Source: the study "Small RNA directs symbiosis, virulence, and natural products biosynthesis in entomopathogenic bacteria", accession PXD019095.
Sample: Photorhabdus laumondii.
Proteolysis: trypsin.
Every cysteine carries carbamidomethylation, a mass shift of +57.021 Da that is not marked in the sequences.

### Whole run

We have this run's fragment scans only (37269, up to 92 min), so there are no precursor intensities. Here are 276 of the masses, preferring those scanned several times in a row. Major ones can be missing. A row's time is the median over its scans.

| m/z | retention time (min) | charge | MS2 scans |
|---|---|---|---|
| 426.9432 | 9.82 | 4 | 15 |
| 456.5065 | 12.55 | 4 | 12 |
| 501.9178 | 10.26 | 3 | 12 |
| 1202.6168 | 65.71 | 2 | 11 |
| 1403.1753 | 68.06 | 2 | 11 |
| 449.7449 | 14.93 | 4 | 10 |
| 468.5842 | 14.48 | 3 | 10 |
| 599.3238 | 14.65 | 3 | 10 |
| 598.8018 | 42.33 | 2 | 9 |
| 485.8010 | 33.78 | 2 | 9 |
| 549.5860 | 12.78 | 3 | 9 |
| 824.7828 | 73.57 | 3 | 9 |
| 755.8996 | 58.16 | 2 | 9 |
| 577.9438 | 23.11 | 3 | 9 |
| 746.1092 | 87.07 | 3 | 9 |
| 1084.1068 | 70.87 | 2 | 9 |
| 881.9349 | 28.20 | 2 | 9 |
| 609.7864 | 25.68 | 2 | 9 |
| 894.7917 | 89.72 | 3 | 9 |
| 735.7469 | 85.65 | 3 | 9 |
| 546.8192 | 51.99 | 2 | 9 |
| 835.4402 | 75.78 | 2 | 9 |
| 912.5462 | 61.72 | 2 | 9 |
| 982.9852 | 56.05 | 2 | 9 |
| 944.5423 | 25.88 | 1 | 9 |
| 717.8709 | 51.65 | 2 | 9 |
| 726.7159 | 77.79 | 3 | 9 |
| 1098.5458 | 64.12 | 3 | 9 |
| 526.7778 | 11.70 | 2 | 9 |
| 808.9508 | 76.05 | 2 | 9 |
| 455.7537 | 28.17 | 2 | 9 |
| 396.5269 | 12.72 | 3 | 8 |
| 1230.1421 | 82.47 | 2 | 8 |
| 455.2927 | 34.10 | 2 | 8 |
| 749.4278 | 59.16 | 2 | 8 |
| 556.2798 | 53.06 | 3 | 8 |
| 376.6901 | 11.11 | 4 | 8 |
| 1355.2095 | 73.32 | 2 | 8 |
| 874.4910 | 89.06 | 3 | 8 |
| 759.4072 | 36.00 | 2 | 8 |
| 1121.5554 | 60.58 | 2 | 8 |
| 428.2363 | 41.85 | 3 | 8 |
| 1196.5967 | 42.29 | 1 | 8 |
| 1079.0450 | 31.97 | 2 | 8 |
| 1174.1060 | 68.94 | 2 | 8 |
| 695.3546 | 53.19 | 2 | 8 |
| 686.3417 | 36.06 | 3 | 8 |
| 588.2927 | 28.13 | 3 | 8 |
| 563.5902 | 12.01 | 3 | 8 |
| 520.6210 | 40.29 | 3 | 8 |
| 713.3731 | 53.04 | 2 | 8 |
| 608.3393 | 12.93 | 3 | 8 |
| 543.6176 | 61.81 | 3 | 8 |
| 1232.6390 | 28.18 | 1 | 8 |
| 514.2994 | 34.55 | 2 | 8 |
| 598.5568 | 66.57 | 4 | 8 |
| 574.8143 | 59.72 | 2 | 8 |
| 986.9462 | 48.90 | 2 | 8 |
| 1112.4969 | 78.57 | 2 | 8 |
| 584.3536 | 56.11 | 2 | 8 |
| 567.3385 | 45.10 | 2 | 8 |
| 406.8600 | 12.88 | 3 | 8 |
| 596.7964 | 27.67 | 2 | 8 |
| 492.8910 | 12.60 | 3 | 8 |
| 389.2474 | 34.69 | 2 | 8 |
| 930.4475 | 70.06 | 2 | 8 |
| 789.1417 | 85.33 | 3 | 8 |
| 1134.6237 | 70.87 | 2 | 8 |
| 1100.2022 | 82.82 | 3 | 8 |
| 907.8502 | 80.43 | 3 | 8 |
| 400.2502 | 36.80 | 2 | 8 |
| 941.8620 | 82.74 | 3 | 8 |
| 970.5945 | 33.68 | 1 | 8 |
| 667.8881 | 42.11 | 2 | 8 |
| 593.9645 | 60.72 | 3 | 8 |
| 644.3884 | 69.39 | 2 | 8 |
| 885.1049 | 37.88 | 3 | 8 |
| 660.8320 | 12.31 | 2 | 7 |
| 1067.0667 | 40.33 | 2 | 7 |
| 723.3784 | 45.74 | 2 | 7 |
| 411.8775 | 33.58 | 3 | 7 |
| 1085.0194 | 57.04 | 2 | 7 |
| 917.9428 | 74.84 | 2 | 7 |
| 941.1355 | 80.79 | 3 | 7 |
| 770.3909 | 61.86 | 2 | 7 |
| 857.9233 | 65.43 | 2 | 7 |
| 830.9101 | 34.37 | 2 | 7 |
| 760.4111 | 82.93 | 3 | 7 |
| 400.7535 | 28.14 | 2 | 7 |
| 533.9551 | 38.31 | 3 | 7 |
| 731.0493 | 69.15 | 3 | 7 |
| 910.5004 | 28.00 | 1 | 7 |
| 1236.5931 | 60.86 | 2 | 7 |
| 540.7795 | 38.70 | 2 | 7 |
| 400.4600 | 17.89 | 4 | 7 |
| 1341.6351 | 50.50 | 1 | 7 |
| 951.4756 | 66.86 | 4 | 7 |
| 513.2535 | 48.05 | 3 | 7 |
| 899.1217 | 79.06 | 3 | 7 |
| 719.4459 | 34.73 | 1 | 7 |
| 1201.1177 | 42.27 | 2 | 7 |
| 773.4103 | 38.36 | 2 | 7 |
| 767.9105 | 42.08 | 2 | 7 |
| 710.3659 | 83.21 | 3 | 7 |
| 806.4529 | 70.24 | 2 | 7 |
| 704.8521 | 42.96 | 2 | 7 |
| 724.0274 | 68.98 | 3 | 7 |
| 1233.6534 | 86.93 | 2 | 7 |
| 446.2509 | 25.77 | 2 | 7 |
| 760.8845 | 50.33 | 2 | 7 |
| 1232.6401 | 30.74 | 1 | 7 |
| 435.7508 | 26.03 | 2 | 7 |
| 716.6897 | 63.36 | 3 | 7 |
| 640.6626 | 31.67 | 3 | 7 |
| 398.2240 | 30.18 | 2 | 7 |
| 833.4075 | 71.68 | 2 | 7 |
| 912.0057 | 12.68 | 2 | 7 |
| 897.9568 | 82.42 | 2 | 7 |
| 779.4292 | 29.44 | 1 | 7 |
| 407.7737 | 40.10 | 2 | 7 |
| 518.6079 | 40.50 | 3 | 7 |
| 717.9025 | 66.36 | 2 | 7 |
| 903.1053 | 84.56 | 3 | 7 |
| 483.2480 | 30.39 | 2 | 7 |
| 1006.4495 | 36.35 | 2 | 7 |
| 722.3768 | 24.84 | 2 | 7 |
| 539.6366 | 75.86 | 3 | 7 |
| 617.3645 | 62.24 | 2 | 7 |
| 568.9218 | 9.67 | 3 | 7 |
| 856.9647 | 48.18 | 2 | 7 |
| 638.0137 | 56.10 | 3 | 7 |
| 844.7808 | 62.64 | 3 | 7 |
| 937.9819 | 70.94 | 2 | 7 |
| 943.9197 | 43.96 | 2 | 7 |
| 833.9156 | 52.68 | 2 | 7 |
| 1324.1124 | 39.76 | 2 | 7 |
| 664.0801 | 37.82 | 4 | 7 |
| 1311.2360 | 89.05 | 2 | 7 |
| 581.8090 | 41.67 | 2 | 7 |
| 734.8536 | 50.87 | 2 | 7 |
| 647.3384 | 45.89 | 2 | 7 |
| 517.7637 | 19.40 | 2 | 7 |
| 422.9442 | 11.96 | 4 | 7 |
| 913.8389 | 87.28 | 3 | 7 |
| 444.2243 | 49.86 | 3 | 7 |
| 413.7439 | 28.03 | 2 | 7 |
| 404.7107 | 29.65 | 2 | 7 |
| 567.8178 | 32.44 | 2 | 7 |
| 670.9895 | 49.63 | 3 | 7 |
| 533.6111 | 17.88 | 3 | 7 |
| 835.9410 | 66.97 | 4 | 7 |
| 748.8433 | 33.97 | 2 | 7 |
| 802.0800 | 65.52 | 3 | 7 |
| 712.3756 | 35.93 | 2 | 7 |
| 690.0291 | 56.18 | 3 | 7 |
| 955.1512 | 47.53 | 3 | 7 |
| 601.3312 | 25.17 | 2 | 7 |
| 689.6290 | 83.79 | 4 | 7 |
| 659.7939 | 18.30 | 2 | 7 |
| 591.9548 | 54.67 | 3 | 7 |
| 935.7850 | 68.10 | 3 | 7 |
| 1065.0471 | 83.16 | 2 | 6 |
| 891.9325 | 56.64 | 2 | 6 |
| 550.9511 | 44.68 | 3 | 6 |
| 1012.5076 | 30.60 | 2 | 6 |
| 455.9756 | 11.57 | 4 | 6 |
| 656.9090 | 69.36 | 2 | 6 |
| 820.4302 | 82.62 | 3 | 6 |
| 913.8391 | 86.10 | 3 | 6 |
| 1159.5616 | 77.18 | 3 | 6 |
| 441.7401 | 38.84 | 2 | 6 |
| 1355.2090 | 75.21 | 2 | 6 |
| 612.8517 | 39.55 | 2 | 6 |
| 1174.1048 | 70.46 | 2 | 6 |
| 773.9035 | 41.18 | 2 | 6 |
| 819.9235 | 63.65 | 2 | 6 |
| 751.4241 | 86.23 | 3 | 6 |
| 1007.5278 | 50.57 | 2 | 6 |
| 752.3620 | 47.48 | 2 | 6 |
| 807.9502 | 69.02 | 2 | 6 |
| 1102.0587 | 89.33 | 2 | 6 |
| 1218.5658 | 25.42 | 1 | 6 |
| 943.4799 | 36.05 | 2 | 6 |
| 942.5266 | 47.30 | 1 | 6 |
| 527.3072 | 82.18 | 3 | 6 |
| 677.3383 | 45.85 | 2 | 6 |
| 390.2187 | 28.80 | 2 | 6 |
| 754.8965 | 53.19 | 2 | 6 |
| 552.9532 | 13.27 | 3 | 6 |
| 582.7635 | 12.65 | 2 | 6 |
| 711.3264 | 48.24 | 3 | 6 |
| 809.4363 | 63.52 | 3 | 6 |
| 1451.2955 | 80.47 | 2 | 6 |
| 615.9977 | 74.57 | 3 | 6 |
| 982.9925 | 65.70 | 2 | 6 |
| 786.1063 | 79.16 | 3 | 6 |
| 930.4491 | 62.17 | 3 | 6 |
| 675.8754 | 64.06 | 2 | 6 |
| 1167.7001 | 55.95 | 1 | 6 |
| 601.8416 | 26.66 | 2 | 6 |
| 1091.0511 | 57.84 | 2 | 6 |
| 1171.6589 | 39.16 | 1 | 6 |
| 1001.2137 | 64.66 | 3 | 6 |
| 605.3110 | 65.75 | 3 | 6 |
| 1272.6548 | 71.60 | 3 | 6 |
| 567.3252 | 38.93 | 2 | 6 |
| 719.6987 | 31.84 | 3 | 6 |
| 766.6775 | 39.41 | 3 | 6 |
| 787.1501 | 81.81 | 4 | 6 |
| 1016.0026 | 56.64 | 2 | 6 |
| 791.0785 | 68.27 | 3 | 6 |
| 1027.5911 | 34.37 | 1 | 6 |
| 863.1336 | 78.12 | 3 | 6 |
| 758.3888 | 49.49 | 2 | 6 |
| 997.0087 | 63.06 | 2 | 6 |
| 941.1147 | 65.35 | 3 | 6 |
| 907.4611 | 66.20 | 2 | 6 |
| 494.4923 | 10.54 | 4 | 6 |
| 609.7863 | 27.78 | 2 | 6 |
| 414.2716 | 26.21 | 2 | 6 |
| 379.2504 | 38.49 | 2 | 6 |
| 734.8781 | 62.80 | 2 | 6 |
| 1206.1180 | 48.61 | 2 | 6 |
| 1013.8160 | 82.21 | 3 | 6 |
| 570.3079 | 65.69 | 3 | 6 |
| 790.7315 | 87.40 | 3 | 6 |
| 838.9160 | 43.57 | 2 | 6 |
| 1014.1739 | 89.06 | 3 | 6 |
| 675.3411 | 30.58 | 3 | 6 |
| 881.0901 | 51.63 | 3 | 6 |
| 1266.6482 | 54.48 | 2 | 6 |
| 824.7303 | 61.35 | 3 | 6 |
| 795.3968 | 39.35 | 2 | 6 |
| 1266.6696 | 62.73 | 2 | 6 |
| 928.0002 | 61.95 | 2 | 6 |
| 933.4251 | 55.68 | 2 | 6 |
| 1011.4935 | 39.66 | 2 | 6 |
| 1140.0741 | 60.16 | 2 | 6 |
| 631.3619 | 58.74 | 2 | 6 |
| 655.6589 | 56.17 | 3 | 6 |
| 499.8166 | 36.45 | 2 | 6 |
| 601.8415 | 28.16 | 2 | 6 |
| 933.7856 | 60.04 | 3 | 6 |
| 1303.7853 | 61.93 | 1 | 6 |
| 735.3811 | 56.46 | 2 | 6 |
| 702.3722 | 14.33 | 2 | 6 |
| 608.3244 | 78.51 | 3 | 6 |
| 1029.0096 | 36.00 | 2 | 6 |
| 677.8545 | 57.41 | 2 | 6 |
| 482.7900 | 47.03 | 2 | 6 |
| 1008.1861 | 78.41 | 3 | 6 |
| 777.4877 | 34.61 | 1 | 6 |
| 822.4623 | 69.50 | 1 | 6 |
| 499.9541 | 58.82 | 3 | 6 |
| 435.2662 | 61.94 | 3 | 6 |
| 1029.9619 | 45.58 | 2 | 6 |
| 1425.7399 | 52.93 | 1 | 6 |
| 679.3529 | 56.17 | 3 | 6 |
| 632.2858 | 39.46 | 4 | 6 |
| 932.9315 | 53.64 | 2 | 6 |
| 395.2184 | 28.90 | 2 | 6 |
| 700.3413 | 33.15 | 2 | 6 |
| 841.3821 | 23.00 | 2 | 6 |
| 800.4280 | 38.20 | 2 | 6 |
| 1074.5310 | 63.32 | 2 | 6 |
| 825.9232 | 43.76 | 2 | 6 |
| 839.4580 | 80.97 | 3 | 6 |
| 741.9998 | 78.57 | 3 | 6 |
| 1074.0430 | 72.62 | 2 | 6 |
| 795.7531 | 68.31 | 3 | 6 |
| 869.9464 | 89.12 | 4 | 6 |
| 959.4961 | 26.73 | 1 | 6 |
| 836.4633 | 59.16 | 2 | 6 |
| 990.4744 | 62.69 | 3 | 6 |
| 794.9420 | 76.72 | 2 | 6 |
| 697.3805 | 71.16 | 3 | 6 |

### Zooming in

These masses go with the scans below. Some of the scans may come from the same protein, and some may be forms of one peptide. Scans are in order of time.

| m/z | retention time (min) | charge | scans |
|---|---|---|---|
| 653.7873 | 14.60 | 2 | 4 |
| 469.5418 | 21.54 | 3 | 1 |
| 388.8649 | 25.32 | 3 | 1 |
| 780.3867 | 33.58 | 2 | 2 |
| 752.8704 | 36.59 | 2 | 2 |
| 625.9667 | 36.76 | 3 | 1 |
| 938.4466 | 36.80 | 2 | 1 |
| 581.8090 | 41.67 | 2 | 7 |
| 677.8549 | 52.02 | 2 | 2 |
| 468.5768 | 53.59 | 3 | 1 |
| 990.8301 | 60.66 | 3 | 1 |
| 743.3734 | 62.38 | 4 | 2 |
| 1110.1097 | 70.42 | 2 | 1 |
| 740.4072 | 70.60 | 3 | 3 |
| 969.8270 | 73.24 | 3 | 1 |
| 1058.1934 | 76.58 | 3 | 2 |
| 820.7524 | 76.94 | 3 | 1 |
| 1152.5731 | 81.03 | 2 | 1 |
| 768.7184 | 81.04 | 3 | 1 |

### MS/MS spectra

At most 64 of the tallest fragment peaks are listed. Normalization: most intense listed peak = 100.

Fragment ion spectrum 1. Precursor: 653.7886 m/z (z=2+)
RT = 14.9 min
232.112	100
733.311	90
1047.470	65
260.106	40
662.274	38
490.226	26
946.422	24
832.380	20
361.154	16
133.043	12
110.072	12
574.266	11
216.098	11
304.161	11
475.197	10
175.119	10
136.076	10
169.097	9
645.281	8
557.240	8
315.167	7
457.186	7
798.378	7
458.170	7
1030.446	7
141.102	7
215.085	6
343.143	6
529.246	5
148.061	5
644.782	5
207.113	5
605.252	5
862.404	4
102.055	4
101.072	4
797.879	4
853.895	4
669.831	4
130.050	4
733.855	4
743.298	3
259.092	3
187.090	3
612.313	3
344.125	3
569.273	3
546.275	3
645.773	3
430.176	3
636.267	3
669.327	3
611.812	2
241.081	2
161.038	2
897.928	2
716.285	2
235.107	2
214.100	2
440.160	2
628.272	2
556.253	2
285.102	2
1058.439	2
Peak identities:
  175.119 y1
  304.161 y2
  490.226 y4
  605.252 y5
  662.274 y6
  733.311 y7
  832.380 y8
  946.422 y9
  1047.470 y10
  260.106 b2
  361.154 b3
  475.197 b4
  574.266 b5
  716.285 y7-NH3
  1030.446 y10-NH3
  343.143 b3-H2O
  457.186 b4-H2O
  458.170 b4-NH3
  556.253 b5-H2O
  557.240 b5-NH3
  628.272 b6-NH3
  133.043 a1
  232.112 a2
  546.275 a5
  644.782 parent-H2O++
  216.098 internal TN
  241.081 internal EE-H2O
  259.092 internal EE
  315.167 internal VTN
  102.055 immonium E
Assignment: CVTNVAGN[Deamidated]GEER (99%)
From: Isoleucine--tRNA ligase (ileS, Q7N8X2)

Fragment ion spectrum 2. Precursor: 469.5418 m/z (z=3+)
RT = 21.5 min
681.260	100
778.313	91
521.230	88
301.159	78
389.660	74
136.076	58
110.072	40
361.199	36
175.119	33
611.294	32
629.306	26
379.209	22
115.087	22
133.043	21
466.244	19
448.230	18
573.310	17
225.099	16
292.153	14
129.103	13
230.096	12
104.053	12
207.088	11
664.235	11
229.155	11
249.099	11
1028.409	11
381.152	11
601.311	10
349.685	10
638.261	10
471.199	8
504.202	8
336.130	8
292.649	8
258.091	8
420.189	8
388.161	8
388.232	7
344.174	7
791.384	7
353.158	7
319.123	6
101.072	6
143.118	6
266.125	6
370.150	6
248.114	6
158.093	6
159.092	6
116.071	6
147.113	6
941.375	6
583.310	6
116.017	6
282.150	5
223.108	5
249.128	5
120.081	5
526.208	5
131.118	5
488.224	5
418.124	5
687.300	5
Peak identities:
  175.119 y1
  361.199 y2
  521.230 y3
  681.260 y4
  778.313 y5
  389.660 y5++
  941.375 y6
  1028.409 y7
  379.209 b3
  466.244 b4
  629.306 b5
  158.093 y1-NH3
  344.174 y2-NH3
  504.202 y3-NH3
  664.235 y4-NH3
  638.261 y9-H2O++
  448.230 b4-H2O
  611.294 b5-H2O
  601.311 a5
  207.088 internal HS-H2O
  225.099 internal HS
  230.096 internal PC-CO
  258.091 internal PC
  266.125 internal QH
  353.158 internal QHS
  370.150 internal HSY-H2O
  388.161 internal HSY
  418.124 internal PCC
  101.072 immonium Q
  110.072 immonium H
  133.043 immonium C(cam)
  136.076 immonium Y
  159.092 immonium W
Assignment: LQHSYPCCWR (99%)
From: Isoleucine--tRNA ligase (ileS, Q7N8X2)

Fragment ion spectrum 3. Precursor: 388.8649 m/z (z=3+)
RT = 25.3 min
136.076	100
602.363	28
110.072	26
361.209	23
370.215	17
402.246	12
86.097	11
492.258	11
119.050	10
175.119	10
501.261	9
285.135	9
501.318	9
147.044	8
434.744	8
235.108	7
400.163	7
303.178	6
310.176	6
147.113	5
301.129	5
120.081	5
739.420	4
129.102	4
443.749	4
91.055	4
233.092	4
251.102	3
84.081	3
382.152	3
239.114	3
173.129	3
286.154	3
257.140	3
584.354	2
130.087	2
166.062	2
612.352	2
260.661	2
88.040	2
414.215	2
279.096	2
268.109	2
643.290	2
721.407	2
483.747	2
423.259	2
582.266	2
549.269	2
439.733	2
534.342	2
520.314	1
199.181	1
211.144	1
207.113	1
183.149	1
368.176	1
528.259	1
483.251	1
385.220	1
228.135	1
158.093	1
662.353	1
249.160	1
Peak identities:
  175.119 y1
  303.178 y2
  402.246 y3
  501.318 y4
  602.363 y5
  739.420 y6
  370.215 y6++
  443.749 y7++
  501.261 y8++
  279.096 b2
  158.093 y1-NH3
  286.154 y2-NH3
  385.220 y3-NH3
  584.354 y5-H2O
  721.407 y6-H2O
  361.209 y6-H2O++
  434.744 y7-H2O++
  492.258 y8-H2O++
  251.102 a2
  228.135 internal VQ
  239.114 internal HT
  257.140 internal FH-CO
  285.135 internal FH
  400.163 internal DFH
  88.040 immonium D
  110.072 immonium H
  120.081 immonium F
  136.076 immonium Y
Assignment: YDFHTVVQR (99%)
From: Isoleucine--tRNA ligase (ileS, Q7N8X2)

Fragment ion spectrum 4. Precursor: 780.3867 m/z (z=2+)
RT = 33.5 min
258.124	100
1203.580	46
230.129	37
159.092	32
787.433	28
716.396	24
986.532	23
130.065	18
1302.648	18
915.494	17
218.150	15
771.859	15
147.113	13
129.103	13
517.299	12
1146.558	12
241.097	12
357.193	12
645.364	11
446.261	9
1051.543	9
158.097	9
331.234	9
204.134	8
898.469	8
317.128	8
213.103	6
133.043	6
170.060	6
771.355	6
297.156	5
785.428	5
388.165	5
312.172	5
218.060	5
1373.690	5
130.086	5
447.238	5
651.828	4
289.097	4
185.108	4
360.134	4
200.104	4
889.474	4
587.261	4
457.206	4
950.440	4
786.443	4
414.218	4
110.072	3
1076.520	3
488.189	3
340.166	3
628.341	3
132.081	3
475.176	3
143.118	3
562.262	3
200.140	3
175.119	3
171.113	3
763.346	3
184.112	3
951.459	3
Peak identities:
  147.113 y1
  218.150 y2
  331.234 y3
  446.261 y4
  517.299 y5
  645.364 y6
  716.396 y7
  787.433 y8
  915.494 y9
  986.532 y10
  1146.558 y11
  1203.580 y12
  1302.648 y13
  651.828 y13++
  1373.690 y14
  258.124 b2
  357.193 b3
  414.218 b4
  129.103 y1-H2O
  130.086 y1-NH3
  200.140 y2-H2O
  898.469 y9-NH3
  230.129 a2
  143.118 internal AV-CO
  171.113 internal AV
  200.104 internal AQ
  218.060 internal GC
  289.097 internal GCA
  317.128 internal VGC
  360.134 internal CAQ
  388.165 internal AVGC
  133.043 immonium C(cam)
  159.092 immonium W
Assignment: WAVGCAQAAQADIAK (99%)
From: Isoleucine--tRNA ligase (ileS, Q7N8X2)

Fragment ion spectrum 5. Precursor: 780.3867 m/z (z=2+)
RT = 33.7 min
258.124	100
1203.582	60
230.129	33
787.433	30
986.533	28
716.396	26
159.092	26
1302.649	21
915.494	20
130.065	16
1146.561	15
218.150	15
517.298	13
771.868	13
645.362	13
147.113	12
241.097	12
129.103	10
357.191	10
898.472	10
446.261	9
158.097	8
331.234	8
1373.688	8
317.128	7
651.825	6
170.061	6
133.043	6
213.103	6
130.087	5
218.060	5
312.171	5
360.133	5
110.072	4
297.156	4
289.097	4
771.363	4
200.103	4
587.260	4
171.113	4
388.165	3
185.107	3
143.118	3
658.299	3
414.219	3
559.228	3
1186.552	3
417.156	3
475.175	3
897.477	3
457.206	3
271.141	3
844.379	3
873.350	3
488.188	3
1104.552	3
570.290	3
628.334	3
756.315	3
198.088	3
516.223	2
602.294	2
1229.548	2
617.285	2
Same precursor as scan 4 and at about the same time. The peaks in common include that scan's y8, y9, y10, y11, y12, y13, y13++ and y14.
Peak identities:
  147.113 y1
  218.150 y2
  331.234 y3
  446.261 y4
  517.298 y5
  645.362 y6
  716.396 y7
  787.433 y8
  915.494 y9
  986.533 y10
  1146.561 y11
  1203.582 y12
  602.294 y12++
  1302.649 y13
  651.825 y13++
  1373.688 y14
  258.124 b2
  357.191 b3
  414.219 b4
  844.379 b8
  1229.548 b12
  129.103 y1-H2O
  130.087 y1-NH3
  628.334 y6-NH3
  897.477 y9-H2O
  898.472 y9-NH3
  1186.552 y12-NH3
  756.315 b7-NH3
  230.129 a2
  771.868 parent-NH3++
  143.118 internal AV-CO
  171.113 internal AV
  200.103 internal AQ
  218.060 internal GC
  271.141 internal AQA
  289.097 internal GCA
  317.128 internal VGC
  360.133 internal CAQ
  388.165 internal AVGC
  417.156 internal GCAQ
  133.043 immonium C(cam)
  159.092 immonium W
Assignment: WAVGCAQAAQADIAK (99%)
From: Isoleucine--tRNA ligase (ileS, Q7N8X2)

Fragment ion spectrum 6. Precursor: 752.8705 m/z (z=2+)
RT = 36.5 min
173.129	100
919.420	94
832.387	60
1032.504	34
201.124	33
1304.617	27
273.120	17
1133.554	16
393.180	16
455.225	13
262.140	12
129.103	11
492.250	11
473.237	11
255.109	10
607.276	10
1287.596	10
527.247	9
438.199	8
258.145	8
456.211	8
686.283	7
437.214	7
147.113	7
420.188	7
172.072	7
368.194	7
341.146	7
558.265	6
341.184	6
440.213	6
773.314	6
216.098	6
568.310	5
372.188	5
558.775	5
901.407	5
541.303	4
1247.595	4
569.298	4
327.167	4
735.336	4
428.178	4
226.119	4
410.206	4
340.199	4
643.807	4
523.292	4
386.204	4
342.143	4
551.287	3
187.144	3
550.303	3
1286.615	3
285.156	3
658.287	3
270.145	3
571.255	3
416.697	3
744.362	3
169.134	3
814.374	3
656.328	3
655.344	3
Peak identities:
  147.113 y1
  262.140 y2
  393.180 y3
  492.250 y4
  607.276 y5
  735.336 y6
  832.387 y7
  416.697 y7++
  919.420 y8
  1032.504 y9
  1133.554 y10
  1247.595 y11
  1304.617 y12
  201.124 b2
  258.145 b3
  372.188 b4
  473.237 b5
  129.103 y1-H2O
  814.374 y7-H2O
  901.407 y8-H2O
  1286.615 y12-H2O
  1287.596 y12-NH3
  643.807 y12-H2O++
  455.225 b5-H2O
  456.211 b5-NH3
  568.310 b6-H2O
  569.298 b6-NH3
  655.344 b7-H2O
  656.328 b7-NH3
  173.129 a2
  744.362 parent-NH3++
  172.072 internal GN
  216.098 internal NT
  226.119 internal PQ
  255.109 internal GNT-H2O
  273.120 internal GNT
  285.156 internal IGN
  341.146 internal PQD
  386.204 internal IGNT
  428.178 internal SPQD
  440.213 internal PQDV
  571.255 internal PQDVM
  686.283 internal PQDVMD
Assignment: SIGNTISPQDVMDK (99%)
From: Isoleucine--tRNA ligase (ileS, Q7N8X2)

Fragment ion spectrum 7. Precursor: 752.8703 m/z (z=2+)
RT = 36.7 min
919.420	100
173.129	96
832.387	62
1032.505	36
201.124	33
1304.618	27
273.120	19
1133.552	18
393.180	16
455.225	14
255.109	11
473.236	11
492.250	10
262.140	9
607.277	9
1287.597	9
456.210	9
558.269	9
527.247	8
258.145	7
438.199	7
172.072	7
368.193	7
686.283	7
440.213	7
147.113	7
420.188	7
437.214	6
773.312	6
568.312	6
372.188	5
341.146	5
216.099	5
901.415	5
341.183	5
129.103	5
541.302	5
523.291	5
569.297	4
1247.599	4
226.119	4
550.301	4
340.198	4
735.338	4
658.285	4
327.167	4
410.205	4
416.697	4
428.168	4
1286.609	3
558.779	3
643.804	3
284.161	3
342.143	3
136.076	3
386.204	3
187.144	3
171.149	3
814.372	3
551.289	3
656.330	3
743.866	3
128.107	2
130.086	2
Same precursor as scan 6 and at about the same time. The peaks in common include scan 6's y6, y7, y7++, y8, y9, y10, y11 and y12.
Peak identities:
  147.113 y1
  262.140 y2
  393.180 y3
  492.250 y4
  607.277 y5
  735.338 y6
  832.387 y7
  416.697 y7++
  919.420 y8
  1032.505 y9
  1133.552 y10
  1247.599 y11
  1304.618 y12
  201.124 b2
  258.145 b3
  372.188 b4
  473.236 b5
  129.103 y1-H2O
  130.086 y1-NH3
  814.372 y7-H2O
  901.415 y8-H2O
  558.269 y10-H2O++
  1286.609 y12-H2O
  1287.597 y12-NH3
  643.804 y12-H2O++
  455.225 b5-H2O
  456.210 b5-NH3
  568.312 b6-H2O
  569.297 b6-NH3
  656.330 b7-NH3
  173.129 a2
  743.866 parent-H2O++
  172.072 internal GN
  216.099 internal NT
  226.119 internal PQ
  255.109 internal GNT-H2O
  273.120 internal GNT
  341.146 internal PQD
  386.204 internal IGNT
  440.213 internal PQDV
  686.283 internal PQDVMD
  558.779 y10-H2O++ 13C
Assignment: SIGNTISPQDVMDK (99%)
From: Isoleucine--tRNA ligase (ileS, Q7N8X2)

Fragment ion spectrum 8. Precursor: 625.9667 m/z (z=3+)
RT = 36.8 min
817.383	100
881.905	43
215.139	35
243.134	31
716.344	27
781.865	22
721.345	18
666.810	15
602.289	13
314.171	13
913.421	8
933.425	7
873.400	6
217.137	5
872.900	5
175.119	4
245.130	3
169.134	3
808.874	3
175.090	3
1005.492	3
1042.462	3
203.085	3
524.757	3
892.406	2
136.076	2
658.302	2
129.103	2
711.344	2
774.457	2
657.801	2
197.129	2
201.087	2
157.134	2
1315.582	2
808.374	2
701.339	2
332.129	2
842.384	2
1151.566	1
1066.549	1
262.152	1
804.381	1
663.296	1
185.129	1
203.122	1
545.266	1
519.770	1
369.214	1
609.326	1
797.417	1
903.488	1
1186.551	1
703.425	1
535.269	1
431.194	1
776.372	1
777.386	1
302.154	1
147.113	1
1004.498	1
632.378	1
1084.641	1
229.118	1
Peak identities:
  175.119 y1
  262.152 y2
  535.269 y4
  721.345 y5
  933.425 y7
  545.266 y8++
  602.289 y9++
  666.810 y10++
  716.344 y11++
  781.865 y12++
  817.383 y13++
  881.905 y14++
  243.134 b2
  314.171 b3
  1186.551 y9-NH3
  1315.582 y10-NH3
  657.801 y10-H2O++
  658.302 y10-NH3++
  808.374 y13-H2O++
  808.874 y13-NH3++
  872.900 y14-H2O++
  873.400 y14-NH3++
  842.384 b14-H2O++
  215.139 a2
  175.090 internal AM-CO
  201.087 internal EA
  203.085 internal AM
  229.118 internal VE
  302.154 internal AMV
  332.129 internal EAM
  431.194 internal EAMV
Assignment: IEAMVENRPDWCISR (99%)
From: Isoleucine--tRNA ligase (ileS, Q7N8X2)

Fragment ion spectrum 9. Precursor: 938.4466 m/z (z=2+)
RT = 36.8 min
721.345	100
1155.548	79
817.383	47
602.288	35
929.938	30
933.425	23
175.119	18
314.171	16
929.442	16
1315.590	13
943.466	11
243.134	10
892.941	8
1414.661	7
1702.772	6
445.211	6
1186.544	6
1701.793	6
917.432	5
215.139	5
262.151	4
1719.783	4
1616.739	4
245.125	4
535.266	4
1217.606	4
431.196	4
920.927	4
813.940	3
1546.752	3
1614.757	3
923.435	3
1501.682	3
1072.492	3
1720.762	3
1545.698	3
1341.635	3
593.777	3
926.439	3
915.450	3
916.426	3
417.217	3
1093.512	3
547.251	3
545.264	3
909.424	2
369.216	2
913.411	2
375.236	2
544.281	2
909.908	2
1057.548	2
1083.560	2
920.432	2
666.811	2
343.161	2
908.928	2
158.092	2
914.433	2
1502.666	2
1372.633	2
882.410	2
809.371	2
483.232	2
The same neutral mass as scan 8, in a different charge state and at about the same time. The peaks in common include that scan's y2, y4, y5, y7, y8++, y9++, y10++ and y13++.
Peak identities:
  175.119 y1
  262.151 y2
  375.236 y3
  535.266 y4
  721.345 y5
  933.425 y7
  545.264 y8++
  602.288 y9++
  666.811 y10++
  817.383 y13++
  243.134 b2
  314.171 b3
  445.211 b4
  544.281 b5
  943.466 b8
  1155.548 b10
  1341.635 b11
  158.092 y1-NH3
  245.125 y2-NH3
  1072.492 y8-NH3
  1186.544 y9-NH3
  593.777 y9-NH3++
  1315.590 y10-NH3
  1414.661 y11-NH3
  1545.698 y12-NH3
  1616.739 y13-NH3
  926.439 b8-NH3
  215.139 a2
  417.217 a4
  929.442 parent-H2O++
  929.938 parent-NH3++
  343.161 internal VEN
  431.196 internal EAMV
  483.232 internal NRPD
Assignment: IEAMVENRPDWCISR (99%)
From: Isoleucine--tRNA ligase (ileS, Q7N8X2)

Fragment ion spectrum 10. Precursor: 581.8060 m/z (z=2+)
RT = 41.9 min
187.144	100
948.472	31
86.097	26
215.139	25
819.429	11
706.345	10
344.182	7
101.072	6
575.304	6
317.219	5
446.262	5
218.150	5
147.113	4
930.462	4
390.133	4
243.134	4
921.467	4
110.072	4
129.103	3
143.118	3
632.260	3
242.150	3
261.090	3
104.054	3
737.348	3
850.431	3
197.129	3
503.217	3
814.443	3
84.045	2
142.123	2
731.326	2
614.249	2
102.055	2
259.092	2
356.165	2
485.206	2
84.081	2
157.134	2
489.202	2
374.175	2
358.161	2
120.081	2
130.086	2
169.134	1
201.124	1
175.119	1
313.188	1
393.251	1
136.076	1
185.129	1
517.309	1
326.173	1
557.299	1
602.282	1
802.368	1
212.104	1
Peak identities:
  147.113 y1
  218.150 y2
  317.219 y3
  446.262 y4
  575.304 y5
  706.345 y6
  819.429 y7
  948.472 y8
  215.139 b2
  344.182 b3
  129.103 y1-H2O
  130.086 y1-NH3
  201.124 y2-NH3
  557.299 y5-H2O
  930.462 y8-H2O
  197.129 b2-H2O
  326.173 b3-H2O
  187.144 a2
  243.134 internal IE
  259.092 internal EE
  261.090 internal ME
  356.165 internal ELM-H2O
  358.161 internal EEV
  374.175 internal ELM
  390.133 internal MEE
  489.202 internal MEEV
  503.217 internal ELME
  84.045 immonium E-H2O
  84.081 immonium K-NH3
  86.097 immonium L/I
  102.055 immonium E
  104.054 immonium M
Assignment: TIELMEEVAK (99%)
From: Isoleucine--tRNA ligase (ileS, Q7N8X2)

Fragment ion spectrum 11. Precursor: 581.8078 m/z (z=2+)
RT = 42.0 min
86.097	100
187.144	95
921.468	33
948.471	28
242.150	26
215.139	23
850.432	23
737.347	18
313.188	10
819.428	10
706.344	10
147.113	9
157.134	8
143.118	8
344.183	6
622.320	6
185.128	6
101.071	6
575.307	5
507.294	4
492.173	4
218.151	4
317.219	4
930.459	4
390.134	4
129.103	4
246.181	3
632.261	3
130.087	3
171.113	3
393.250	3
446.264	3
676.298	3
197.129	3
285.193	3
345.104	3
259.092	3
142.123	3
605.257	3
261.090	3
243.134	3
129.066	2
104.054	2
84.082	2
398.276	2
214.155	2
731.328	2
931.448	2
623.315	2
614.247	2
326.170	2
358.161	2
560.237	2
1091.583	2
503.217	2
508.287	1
The same precursor as scan 10 and at about the same time. The peaks in common include scan 10's y1, y2, y3, y4, y5, y6, y7 and y8.
Peak identities:
  147.113 y1
  218.151 y2
  317.219 y3
  446.264 y4
  575.307 y5
  706.344 y6
  819.428 y7
  948.471 y8
  215.139 b2
  344.183 b3
  129.103 y1-H2O
  130.087 y1-NH3
  930.459 y8-H2O
  931.448 y8-NH3
  197.129 b2-H2O
  326.170 b3-H2O
  187.144 a2
  143.118 internal VA-CO
  171.113 internal VA
  243.134 internal IE
  259.092 internal EE
  261.090 internal ME
  358.161 internal EEV
  390.134 internal MEE
  503.217 internal ELME
  84.082 immonium K-NH3
  86.097 immonium L/I
  104.054 immonium M
Assignment: TIELMEEVAK (99%)
From: Isoleucine--tRNA ligase (ileS, Q7N8X2)

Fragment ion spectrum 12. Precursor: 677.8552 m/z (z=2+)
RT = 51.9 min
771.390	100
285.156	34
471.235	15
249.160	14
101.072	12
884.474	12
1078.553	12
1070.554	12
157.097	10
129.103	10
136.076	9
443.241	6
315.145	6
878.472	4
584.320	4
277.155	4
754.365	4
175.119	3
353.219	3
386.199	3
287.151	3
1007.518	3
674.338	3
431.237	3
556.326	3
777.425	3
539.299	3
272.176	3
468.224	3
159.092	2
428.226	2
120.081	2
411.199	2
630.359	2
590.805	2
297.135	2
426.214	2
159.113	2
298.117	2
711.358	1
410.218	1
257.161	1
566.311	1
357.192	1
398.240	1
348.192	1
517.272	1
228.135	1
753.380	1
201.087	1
Peak identities:
  175.119 y1
  431.237 y4
  674.338 y6
  771.390 y7
  386.199 y7++
  884.474 y8
  1070.554 y9
  157.097 b2
  285.156 b3
  471.235 b4
  584.320 b5
  357.192 y3-NH3
  754.365 y7-NH3
  566.311 b5-H2O
  129.103 a2
  257.161 a3
  443.241 a4
  556.326 a5
  228.135 internal VQ
  287.151 internal QW-CO
  315.145 internal QW
  428.226 internal QWI
  101.072 immonium Q
  159.092 immonium W
Assignment: GVQWIPGWGQAR (99%)
From: Isoleucine--tRNA ligase (ileS, Q7N8X2)
Likely also present: YIAETFLENVR, 2+, precursor 677.85. Ions: b2 277.155, b3 348.192, y4 517.272, y5 630.359, y6 777.425, y7 878.472, y8 1007.518, y9 1078.553

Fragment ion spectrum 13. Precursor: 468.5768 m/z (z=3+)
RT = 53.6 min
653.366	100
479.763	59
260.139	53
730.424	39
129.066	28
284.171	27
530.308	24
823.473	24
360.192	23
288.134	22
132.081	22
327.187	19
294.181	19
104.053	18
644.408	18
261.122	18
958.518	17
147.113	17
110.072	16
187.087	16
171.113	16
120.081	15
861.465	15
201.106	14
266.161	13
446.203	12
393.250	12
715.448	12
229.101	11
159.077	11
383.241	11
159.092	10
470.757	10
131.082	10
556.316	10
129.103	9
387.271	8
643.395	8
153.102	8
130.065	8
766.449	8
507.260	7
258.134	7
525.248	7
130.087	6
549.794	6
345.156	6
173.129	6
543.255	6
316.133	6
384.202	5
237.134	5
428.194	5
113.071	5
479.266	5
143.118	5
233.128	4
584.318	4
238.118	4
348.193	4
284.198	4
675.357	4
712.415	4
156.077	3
Peak identities:
  147.113 y1
  284.171 y2
  383.241 y3
  530.308 y4
  643.395 y5
  730.424 y6
  861.465 y7
  958.518 y8
  479.763 y8++
  288.134 b2
  345.156 b3
  446.203 b4
  543.255 b5
  129.103 y1-H2O
  130.087 y1-NH3
  266.161 y2-H2O
  712.415 y6-H2O
  470.757 y8-H2O++
  549.794 y10-H2O++
  428.194 b4-H2O
  525.248 b5-H2O
  260.139 a2
  131.082 internal GT-CO
  159.077 internal GT
  201.106 internal PM-CO
  229.101 internal PM
  237.134 internal VH
  316.133 internal PMS
  348.193 internal SLF
  384.202 internal FVH
  675.357 internal PMSLFV
  104.053 immonium M
  110.072 immonium H
  120.081 immonium F
  159.092 immonium W
Assignment: TWGTPMSLFVHK (99%)
From: Isoleucine--tRNA ligase (ileS, Q7N8X2)
Likely also present: LGIPYVFK, 2+, precursor 468.78. Ions: b2 171.113, b3 284.198, y2 294.181, y3 393.250, y4 556.316, y5 653.366, y6 766.449, y7 823.473

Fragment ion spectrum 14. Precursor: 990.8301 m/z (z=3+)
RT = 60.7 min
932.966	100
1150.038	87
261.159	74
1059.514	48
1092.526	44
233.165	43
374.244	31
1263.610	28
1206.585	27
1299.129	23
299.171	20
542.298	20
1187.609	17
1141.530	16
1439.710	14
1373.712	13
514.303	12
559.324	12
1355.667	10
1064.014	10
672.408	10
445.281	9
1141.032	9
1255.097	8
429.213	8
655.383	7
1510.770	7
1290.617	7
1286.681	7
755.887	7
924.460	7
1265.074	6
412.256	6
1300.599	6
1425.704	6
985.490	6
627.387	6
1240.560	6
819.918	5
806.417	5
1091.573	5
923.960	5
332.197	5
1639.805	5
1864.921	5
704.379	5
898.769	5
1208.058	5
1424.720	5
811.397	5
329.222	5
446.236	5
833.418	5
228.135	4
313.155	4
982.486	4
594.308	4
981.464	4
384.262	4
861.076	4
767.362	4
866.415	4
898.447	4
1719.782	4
Peak identities:
  704.379 y6
  833.418 y7
  1059.514 y9
  1187.609 y10
  594.308 y10++
  1286.681 y11
  1373.712 y12
  1510.770 y13
  755.887 y13++
  819.918 y14++
  1864.921 y16
  932.966 y16++
  1064.014 y18++
  1092.526 y19++
  1150.038 y20++
  1206.585 y21++
  1263.610 y22++
  1299.129 y23++
  866.415 y23+++
  1355.667 y24++
  261.159 b2
  374.244 b3
  445.281 b4
  559.324 b5
  672.408 b6
  811.397 y14-NH3++
  923.960 y16-H2O++
  924.460 y16-NH3++
  1141.032 y20-H2O++
  1141.530 y20-NH3++
  1255.097 y22-NH3++
  1290.617 y23-NH3++
  542.298 b5-NH3
  655.383 b6-NH3
  233.165 a2
  228.135 internal NL
  299.171 internal LAN
  412.256 internal LLAN
Assignment: FLLANLN[Deamidated]GFDPEQHSVKPEEMAVLDR (90%)
From: Isoleucine--tRNA ligase (ileS, Q7N8X2)

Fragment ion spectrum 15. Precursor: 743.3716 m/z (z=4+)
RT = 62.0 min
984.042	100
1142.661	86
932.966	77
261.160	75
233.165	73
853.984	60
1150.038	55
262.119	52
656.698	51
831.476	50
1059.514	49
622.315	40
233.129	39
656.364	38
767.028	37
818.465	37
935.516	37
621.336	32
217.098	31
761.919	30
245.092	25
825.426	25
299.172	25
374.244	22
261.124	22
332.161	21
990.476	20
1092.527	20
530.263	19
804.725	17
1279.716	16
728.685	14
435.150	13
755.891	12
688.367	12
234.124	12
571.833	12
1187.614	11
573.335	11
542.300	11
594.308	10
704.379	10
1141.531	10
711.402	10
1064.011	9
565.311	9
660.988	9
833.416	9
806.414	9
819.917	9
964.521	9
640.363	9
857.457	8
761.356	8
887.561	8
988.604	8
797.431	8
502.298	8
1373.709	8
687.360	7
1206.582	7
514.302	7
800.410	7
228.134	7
The same neutral mass as scan 14, in a different charge state. Shared peaks include that scan's y12, y13++, y14++, y16++, y18++, y19++, y20++ and y21++.
Peak identities:
  502.298 y4
  573.335 y5
  704.379 y6
  833.416 y7
  1059.514 y9
  530.263 y9++
  1187.614 y10
  594.308 y10++
  1373.709 y12
  687.360 y12++
  755.891 y13++
  819.917 y14++
  932.966 y16++
  622.315 y16+++
  990.476 y17++
  1064.011 y18++
  1092.527 y19++
  728.685 y19+++
  1150.038 y20++
  767.028 y20+++
  1206.582 y21++
  804.725 y21+++
  261.160 b2
  374.244 b3
  1141.531 y20-NH3++
  542.300 b5-NH3
  233.165 a2
  228.134 internal NL
  299.172 internal LAN
  435.150 internal N[Deamidated]GFD
Assignment: FLLANLN[Deamidated]GFDPEQHSVKPEEMAVLDR (90%)
From: Isoleucine--tRNA ligase (ileS, Q7N8X2)

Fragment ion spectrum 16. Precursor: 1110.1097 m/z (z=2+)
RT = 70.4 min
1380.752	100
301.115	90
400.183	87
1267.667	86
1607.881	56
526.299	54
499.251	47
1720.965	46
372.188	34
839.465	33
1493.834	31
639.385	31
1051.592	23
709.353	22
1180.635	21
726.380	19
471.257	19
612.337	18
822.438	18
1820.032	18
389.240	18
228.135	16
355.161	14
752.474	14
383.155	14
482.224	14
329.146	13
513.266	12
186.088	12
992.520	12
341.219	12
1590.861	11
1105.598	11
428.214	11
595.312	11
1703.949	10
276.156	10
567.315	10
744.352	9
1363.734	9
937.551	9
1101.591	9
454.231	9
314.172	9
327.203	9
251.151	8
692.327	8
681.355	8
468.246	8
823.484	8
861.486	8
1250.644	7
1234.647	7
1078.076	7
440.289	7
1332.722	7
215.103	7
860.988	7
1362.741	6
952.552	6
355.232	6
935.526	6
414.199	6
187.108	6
Peak identities:
  276.156 y2
  389.240 y3
  526.299 y4
  639.385 y5
  752.474 y6
  937.551 y8
  1051.592 y9
  1180.635 y10
  1267.667 y11
  1380.752 y12
  1493.834 y13
  1607.881 y14
  1720.965 y15
  860.988 y15++
  1820.032 y16
  186.088 b2
  301.115 b3
  400.183 b4
  499.251 b5
  612.337 b6
  726.380 b7
  839.465 b8
  952.552 b9
  1250.644 y11-NH3
  1362.741 y12-H2O
  1363.734 y12-NH3
  1590.861 y14-NH3
  1703.949 y15-NH3
  383.155 b4-NH3
  482.224 b5-NH3
  595.312 b6-NH3
  709.353 b7-NH3
  822.438 b8-NH3
  935.526 b9-NH3
  372.188 a4
  471.257 a5
  1101.591 parent-NH3++
  187.108 internal DV-CO
  215.103 internal DV
  228.135 internal LN
  251.151 internal LH
  314.172 internal DVV
  327.203 internal VLN
  329.146 internal NDV
  341.219 internal LNI
  428.214 internal NDVV
  440.289 internal VLNI
  861.486 y15++ 13C
Assignment: ANDVVLNILSENNALLHLEK (99%)
From: Isoleucine--tRNA ligase (ileS, Q7N8X2)

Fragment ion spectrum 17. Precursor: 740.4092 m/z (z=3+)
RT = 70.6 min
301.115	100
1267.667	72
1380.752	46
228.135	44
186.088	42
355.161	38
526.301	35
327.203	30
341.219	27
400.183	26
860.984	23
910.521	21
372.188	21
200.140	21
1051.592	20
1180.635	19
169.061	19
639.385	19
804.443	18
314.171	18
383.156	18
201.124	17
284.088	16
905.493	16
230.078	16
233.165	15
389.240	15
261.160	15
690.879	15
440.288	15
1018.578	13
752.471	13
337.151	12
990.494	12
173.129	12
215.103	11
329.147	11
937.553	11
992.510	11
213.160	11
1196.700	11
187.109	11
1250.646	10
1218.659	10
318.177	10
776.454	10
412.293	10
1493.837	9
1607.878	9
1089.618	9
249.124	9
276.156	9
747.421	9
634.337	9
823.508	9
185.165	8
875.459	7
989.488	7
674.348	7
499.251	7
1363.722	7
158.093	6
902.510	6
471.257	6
The same neutral mass as scan 16, at another charge and at about the same time. The peaks in common include that scan's y8, y9, y10, y11, y12, y13, y14 and y15++.
Peak identities:
  276.156 y2
  389.240 y3
  526.301 y4
  639.385 y5
  752.471 y6
  823.508 y7
  937.553 y8
  1051.592 y9
  1180.635 y10
  1267.667 y11
  634.337 y11++
  1380.752 y12
  690.879 y12++
  1493.837 y13
  747.421 y13++
  1607.878 y14
  804.443 y14++
  860.984 y15++
  910.521 y16++
  186.088 b2
  301.115 b3
  400.183 b4
  499.251 b5
  1250.646 y11-NH3
  1363.722 y12-NH3
  169.061 b2-NH3
  284.088 b3-NH3
  383.156 b4-NH3
  158.093 a2
  372.188 a4
  471.257 a5
  173.129 internal LS-CO
  185.165 internal VL-CO
  187.109 internal DV-CO
  200.140 internal LN-CO
  201.124 internal LS
  213.160 internal VL
  215.103 internal DV
  228.135 internal LN
  230.078 internal ND
  314.171 internal DVV
  327.203 internal VLN
  329.147 internal NDV
  341.219 internal LNI
  440.288 internal VLNI
Assignment: ANDVVLNILSENNALLHLEK (99%)
From: Isoleucine--tRNA ligase (ileS, Q7N8X2)

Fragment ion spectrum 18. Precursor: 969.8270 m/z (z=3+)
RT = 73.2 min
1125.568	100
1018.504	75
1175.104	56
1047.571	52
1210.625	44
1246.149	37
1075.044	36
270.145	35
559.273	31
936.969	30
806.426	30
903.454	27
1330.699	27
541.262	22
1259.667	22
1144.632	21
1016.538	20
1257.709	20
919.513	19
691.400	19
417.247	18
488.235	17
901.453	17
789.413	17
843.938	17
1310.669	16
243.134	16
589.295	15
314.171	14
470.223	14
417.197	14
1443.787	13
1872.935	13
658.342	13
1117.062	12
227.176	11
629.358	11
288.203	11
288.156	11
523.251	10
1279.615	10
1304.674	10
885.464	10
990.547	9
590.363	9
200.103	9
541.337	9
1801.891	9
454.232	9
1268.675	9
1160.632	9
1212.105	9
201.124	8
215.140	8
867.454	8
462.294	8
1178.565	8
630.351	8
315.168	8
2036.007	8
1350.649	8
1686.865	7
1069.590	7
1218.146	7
Peak identities:
  288.203 y2
  417.247 y3
  589.295 y5
  789.413 y7
  903.454 y8
  1016.538 y9
  1144.632 y10
  1259.667 y11
  1330.699 y12
  1443.787 y13
  1686.865 y15
  843.938 y15++
  1801.891 y16
  901.453 y16++
  1872.935 y17
  936.969 y17++
  2036.007 y18
  1018.504 y18++
  1075.044 y19++
  1125.568 y20++
  1175.104 y21++
  1210.625 y22++
  288.156 b3
  417.197 b4
  488.235 b5
  559.273 b6
  658.342 b7
  1117.062 y20-NH3++
  270.145 b3-H2O
  470.223 b5-H2O
  541.262 b6-H2O
  630.351 a7
  201.124 internal SL
  215.140 internal TL
  243.134 internal LE
  314.171 internal LEA
  315.168 internal ADK
Assignment: SSLEAAVTLYADNELADKLNSLGDELR (99%)
From: Isoleucine--tRNA ligase (ileS, Q7N8X2)

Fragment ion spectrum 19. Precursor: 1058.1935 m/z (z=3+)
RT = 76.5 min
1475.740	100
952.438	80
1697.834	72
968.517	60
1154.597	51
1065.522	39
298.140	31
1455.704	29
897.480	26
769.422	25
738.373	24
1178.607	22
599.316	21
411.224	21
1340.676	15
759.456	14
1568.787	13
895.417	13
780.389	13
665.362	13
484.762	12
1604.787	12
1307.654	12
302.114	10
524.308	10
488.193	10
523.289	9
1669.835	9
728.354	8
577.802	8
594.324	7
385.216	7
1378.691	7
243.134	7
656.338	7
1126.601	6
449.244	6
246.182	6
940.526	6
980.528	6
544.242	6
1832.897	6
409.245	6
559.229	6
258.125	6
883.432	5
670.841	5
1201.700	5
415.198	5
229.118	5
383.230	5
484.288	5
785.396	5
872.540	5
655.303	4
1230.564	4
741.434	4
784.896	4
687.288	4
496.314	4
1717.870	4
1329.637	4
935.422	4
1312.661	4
Peak identities:
  246.182 y2
  409.245 y3
  523.289 y4
  594.324 y5
  665.362 y6
  780.389 y7
  895.417 y8
  952.438 y9
  1065.522 y10
  1178.607 y11
  1307.654 y12
  1378.691 y13
  1475.740 y14
  738.373 y14++
  1604.787 y15
  1717.870 y16
  1832.897 y17
  385.216 b3
  484.288 b4
  599.316 b5
  656.338 b6
  769.422 b7
  897.480 b8
  449.244 b8++
  968.517 b9
  484.762 b9++
  1154.597 b10
  577.802 b10++
  1340.676 b11
  670.841 b11++
  1455.704 b12
  728.354 b12++
  1568.787 b13
  784.896 b13++
  1697.834 b14
  741.434 a7
  940.526 a9
  1126.601 a10
  1669.835 a14
  229.118 internal VE
  243.134 internal LE
  258.125 internal AW
  298.140 internal EPA
  302.114 internal WD
  411.224 internal LEPA
  415.198 internal WDL
  488.193 internal WWD
  524.308 internal PAELL
  544.242 internal WDLE
  559.229 internal AWWD
  785.396 b13++ 13C
Assignment: RVEVDGIQAWWDLEPAELLGDDAANYVK (99%)
From: Isoleucine--tRNA ligase (ileS, Q7N8X2)

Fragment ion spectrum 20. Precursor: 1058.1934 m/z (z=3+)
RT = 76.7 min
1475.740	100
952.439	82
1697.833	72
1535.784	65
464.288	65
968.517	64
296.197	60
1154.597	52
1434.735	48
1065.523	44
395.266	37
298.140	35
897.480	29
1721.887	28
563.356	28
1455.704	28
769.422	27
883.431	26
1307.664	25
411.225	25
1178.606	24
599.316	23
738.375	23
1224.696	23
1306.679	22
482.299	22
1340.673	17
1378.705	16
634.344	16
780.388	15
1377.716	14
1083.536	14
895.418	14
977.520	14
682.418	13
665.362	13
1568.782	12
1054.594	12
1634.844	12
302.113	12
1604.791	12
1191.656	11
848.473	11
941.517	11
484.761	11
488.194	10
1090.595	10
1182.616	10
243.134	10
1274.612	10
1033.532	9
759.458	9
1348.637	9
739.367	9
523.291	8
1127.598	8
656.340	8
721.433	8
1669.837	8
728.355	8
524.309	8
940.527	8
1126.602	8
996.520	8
The same precursor as scan 19 and at about the same time. Shared peaks include scan 19's y7, y8, y9, y10, y11, y14, y14++ and y15.
Peak identities:
  523.291 y4
  665.362 y6
  780.388 y7
  895.418 y8
  952.439 y9
  1065.523 y10
  1178.606 y11
  1475.740 y14
  738.375 y14++
  1604.791 y15
  599.316 b5
  656.340 b6
  769.422 b7
  897.480 b8
  968.517 b9
  484.761 b9++
  1154.597 b10
  1340.673 b11
  1455.704 b12
  728.355 b12++
  1568.782 b13
  1697.833 b14
  940.527 a9
  1126.602 a10
  1669.837 a14
  243.134 internal LE
  298.140 internal EPA
  302.113 internal WD
  411.225 internal LEPA
  488.194 internal WWD
  524.309 internal PAELL
  1127.598 a10 13C
Assignment: RVEVDGIQAWWDLEPAELLGDDAANYVK (99%)
From: Isoleucine--tRNA ligase (ileS, Q7N8X2)

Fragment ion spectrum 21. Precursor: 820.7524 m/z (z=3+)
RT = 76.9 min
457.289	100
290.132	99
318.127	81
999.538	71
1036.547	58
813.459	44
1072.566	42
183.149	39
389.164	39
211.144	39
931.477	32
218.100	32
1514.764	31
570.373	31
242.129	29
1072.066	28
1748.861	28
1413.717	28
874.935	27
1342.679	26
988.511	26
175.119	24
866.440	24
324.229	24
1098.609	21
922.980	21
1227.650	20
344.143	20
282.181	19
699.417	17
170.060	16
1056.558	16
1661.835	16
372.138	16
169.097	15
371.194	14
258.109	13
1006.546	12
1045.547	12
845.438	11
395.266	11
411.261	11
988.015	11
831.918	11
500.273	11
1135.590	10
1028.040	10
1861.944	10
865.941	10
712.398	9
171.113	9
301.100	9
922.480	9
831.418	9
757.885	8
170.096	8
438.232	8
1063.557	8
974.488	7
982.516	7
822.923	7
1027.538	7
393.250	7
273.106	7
Peak identities:
  175.119 y1
  457.289 y4
  570.373 y5
  699.417 y6
  813.459 y7
  999.538 y8
  500.273 y8++
  1098.609 y9
  1227.650 y10
  1342.679 y11
  1413.717 y12
  1514.764 y13
  757.885 y13++
  1661.835 y14
  831.418 y14++
  1748.861 y15
  874.935 y15++
  1861.944 y16
  931.477 y16++
  988.015 y17++
  1036.547 y18++
  1072.066 y19++
  318.127 b2
  389.164 b3
  982.516 y8-NH3
  922.480 y16-H2O++
  1027.538 y18-H2O++
  1028.040 y18-NH3++
  1063.557 y19-NH3++
  290.132 a2
  169.097 internal AP
  183.149 internal PI-CO
  211.144 internal PI
  282.181 internal API
  324.229 internal PIL
  344.143 internal DEV
  395.266 internal APIL
  411.261 internal PILS
  831.918 y14++ 13C
  1072.566 y19++ 13C
Assignment: WMAPILSFTADEVWNELPGKR (99%)
From: Isoleucine--tRNA ligase (ileS, Q7N8X2)

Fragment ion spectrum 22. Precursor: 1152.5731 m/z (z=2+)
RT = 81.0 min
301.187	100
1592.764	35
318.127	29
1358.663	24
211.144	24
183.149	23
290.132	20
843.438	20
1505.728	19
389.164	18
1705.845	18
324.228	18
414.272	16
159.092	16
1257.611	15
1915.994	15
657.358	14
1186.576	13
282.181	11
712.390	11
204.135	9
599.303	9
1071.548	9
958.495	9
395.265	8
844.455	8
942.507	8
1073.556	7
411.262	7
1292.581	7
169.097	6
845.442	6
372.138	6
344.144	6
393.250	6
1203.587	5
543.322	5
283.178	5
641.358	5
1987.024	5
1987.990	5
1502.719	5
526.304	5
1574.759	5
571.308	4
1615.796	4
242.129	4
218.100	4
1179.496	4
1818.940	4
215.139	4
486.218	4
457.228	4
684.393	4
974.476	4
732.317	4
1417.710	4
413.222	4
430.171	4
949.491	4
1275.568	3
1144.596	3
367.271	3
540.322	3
Against scan 21, the neutral mass is about 156.10 Da lighter. Recurring here: that scan's b2 and b3. Moved by the same mass: that scan's y4 to 301.187 (y3 here), y5 to 414.272 (y4 here), y7 to 657.358 (y6 here), y8 to 843.438 (y7 here), y9 to 942.507 (y8 here).
Peak identities:
  204.135 y2
  301.187 y3
  414.272 y4
  657.358 y6
  843.438 y7
  942.507 y8
  1071.548 y9
  1186.576 y10
  1257.611 y11
  1358.663 y12
  1505.728 y13
  1592.764 y14
  1705.845 y15
  1818.940 y16
  1915.994 y17
  958.495 y17++
  1987.024 y18
  318.127 b2
  389.164 b3
  486.218 b4
  599.303 b5
  712.390 b6
  283.178 y3-H2O
  1574.759 y14-H2O
  949.491 y17-H2O++
  290.132 a2
  571.308 a5
  684.393 a6
  169.097 internal AP
  183.149 internal PI-CO
  211.144 internal PI
  282.181 internal API
  324.228 internal PIL
  344.144 internal DEV
  395.265 internal APIL
  411.262 internal PILS
  413.222 internal MAPI
  430.171 internal WNE
  159.092 immonium W
  844.455 y7 13C
Assignment: WMAPILSFTADEVWNELPGK (99%)
From: Isoleucine--tRNA ligase (ileS, Q7N8X2)

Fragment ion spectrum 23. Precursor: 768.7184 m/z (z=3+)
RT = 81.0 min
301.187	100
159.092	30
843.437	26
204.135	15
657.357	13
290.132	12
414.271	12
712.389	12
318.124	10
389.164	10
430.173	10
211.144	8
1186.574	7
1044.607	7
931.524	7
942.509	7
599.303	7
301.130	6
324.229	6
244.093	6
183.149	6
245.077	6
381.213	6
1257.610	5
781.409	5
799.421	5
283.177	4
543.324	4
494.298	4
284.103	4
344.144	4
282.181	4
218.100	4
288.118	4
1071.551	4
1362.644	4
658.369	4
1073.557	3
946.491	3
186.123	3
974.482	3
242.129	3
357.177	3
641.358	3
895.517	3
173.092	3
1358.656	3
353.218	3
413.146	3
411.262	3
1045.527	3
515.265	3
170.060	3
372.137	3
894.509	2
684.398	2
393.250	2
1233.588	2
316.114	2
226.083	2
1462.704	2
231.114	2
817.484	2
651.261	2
Same neutral mass as scan 22, at another charge and at about the same time. Shared peaks include scan 22's y4, y6, y7, y8, y9, y10, y11 and y12.
Peak identities:
  204.135 y2
  301.187 y3
  414.271 y4
  657.357 y6
  843.437 y7
  942.509 y8
  1071.551 y9
  1186.574 y10
  1257.610 y11
  1358.656 y12
  318.124 b2
  389.164 b3
  599.303 b5
  712.389 b6
  799.421 b7
  946.491 b8
  1233.588 b11
  1362.644 b12
  186.123 y2-H2O
  283.177 y3-H2O
  781.409 b7-H2O
  290.132 a2
  684.398 a6
  173.092 internal TA
  183.149 internal PI-CO
  211.144 internal PI
  226.083 internal NE-H2O
  244.093 internal NE
  245.077 internal DE
  282.181 internal API
  288.118 internal TAD
  301.130 internal WN
  316.114 internal ADE
  324.229 internal PIL
  344.144 internal DEV
  357.177 internal NEL
  411.262 internal PILS
  430.173 internal WNE
  159.092 immonium W
  658.369 y6 13C
Assignment: WMAPILSFTADEVWNELPGK (99%)
From: Isoleucine--tRNA ligase (ileS, Q7N8X2)

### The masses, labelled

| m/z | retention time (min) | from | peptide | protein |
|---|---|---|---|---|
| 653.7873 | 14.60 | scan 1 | CVTNVAGN[Deamidated]GEER | ileS |
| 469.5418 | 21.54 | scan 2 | LQHSYPCCWR | ileS |
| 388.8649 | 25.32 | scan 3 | YDFHTVVQR | ileS |
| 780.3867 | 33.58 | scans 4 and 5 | WAVGCAQAAQADIAK | ileS |
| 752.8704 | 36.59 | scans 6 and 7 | SIGNTISPQDVMDK | ileS |
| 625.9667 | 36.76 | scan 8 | IEAMVENRPDWCISR | ileS |
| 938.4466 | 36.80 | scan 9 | IEAMVENRPDWCISR | ileS |
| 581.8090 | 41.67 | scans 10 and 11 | TIELMEEVAK | ileS |
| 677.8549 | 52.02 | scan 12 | GVQWIPGWGQAR | ileS |
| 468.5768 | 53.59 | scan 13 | TWGTPMSLFVHK | ileS |
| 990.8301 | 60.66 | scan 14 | FLLANLN[Deamidated]GFDPEQHSVKPEEMAVLDR | ileS |
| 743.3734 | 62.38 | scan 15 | FLLANLN[Deamidated]GFDPEQHSVKPEEMAVLDR | ileS |
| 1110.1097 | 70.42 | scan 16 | ANDVVLNILSENNALLHLEK | ileS |
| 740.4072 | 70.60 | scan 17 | ANDVVLNILSENNALLHLEK | ileS |
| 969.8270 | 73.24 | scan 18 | SSLEAAVTLYADNELADKLNSLGDELR | ileS |
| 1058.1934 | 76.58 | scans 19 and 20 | RVEVDGIQAWWDLEPAELLGDDAANYVK | ileS |
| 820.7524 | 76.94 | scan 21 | WMAPILSFTADEVWNELPGKR | ileS |
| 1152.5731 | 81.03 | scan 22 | WMAPILSFTADEVWNELPGK | ileS |
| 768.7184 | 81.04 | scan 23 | WMAPILSFTADEVWNELPGK | ileS |

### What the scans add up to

- Scans 1, 2, 3, 4, 5, 6, 7, 8, 9, 10, 11, 12, 13, 14, 15, 16, 17, 18, 19, 20, 21, 22 and 23: 15 peptides of Isoleucine--tRNA ligase (ileS, Q7N8X2). These scans cover residues 379-408, 440-466, 469-480, 489-526, 606-619, 661-701, 706-714, 762-782, 834-860 and 923-934 of its 937 residues.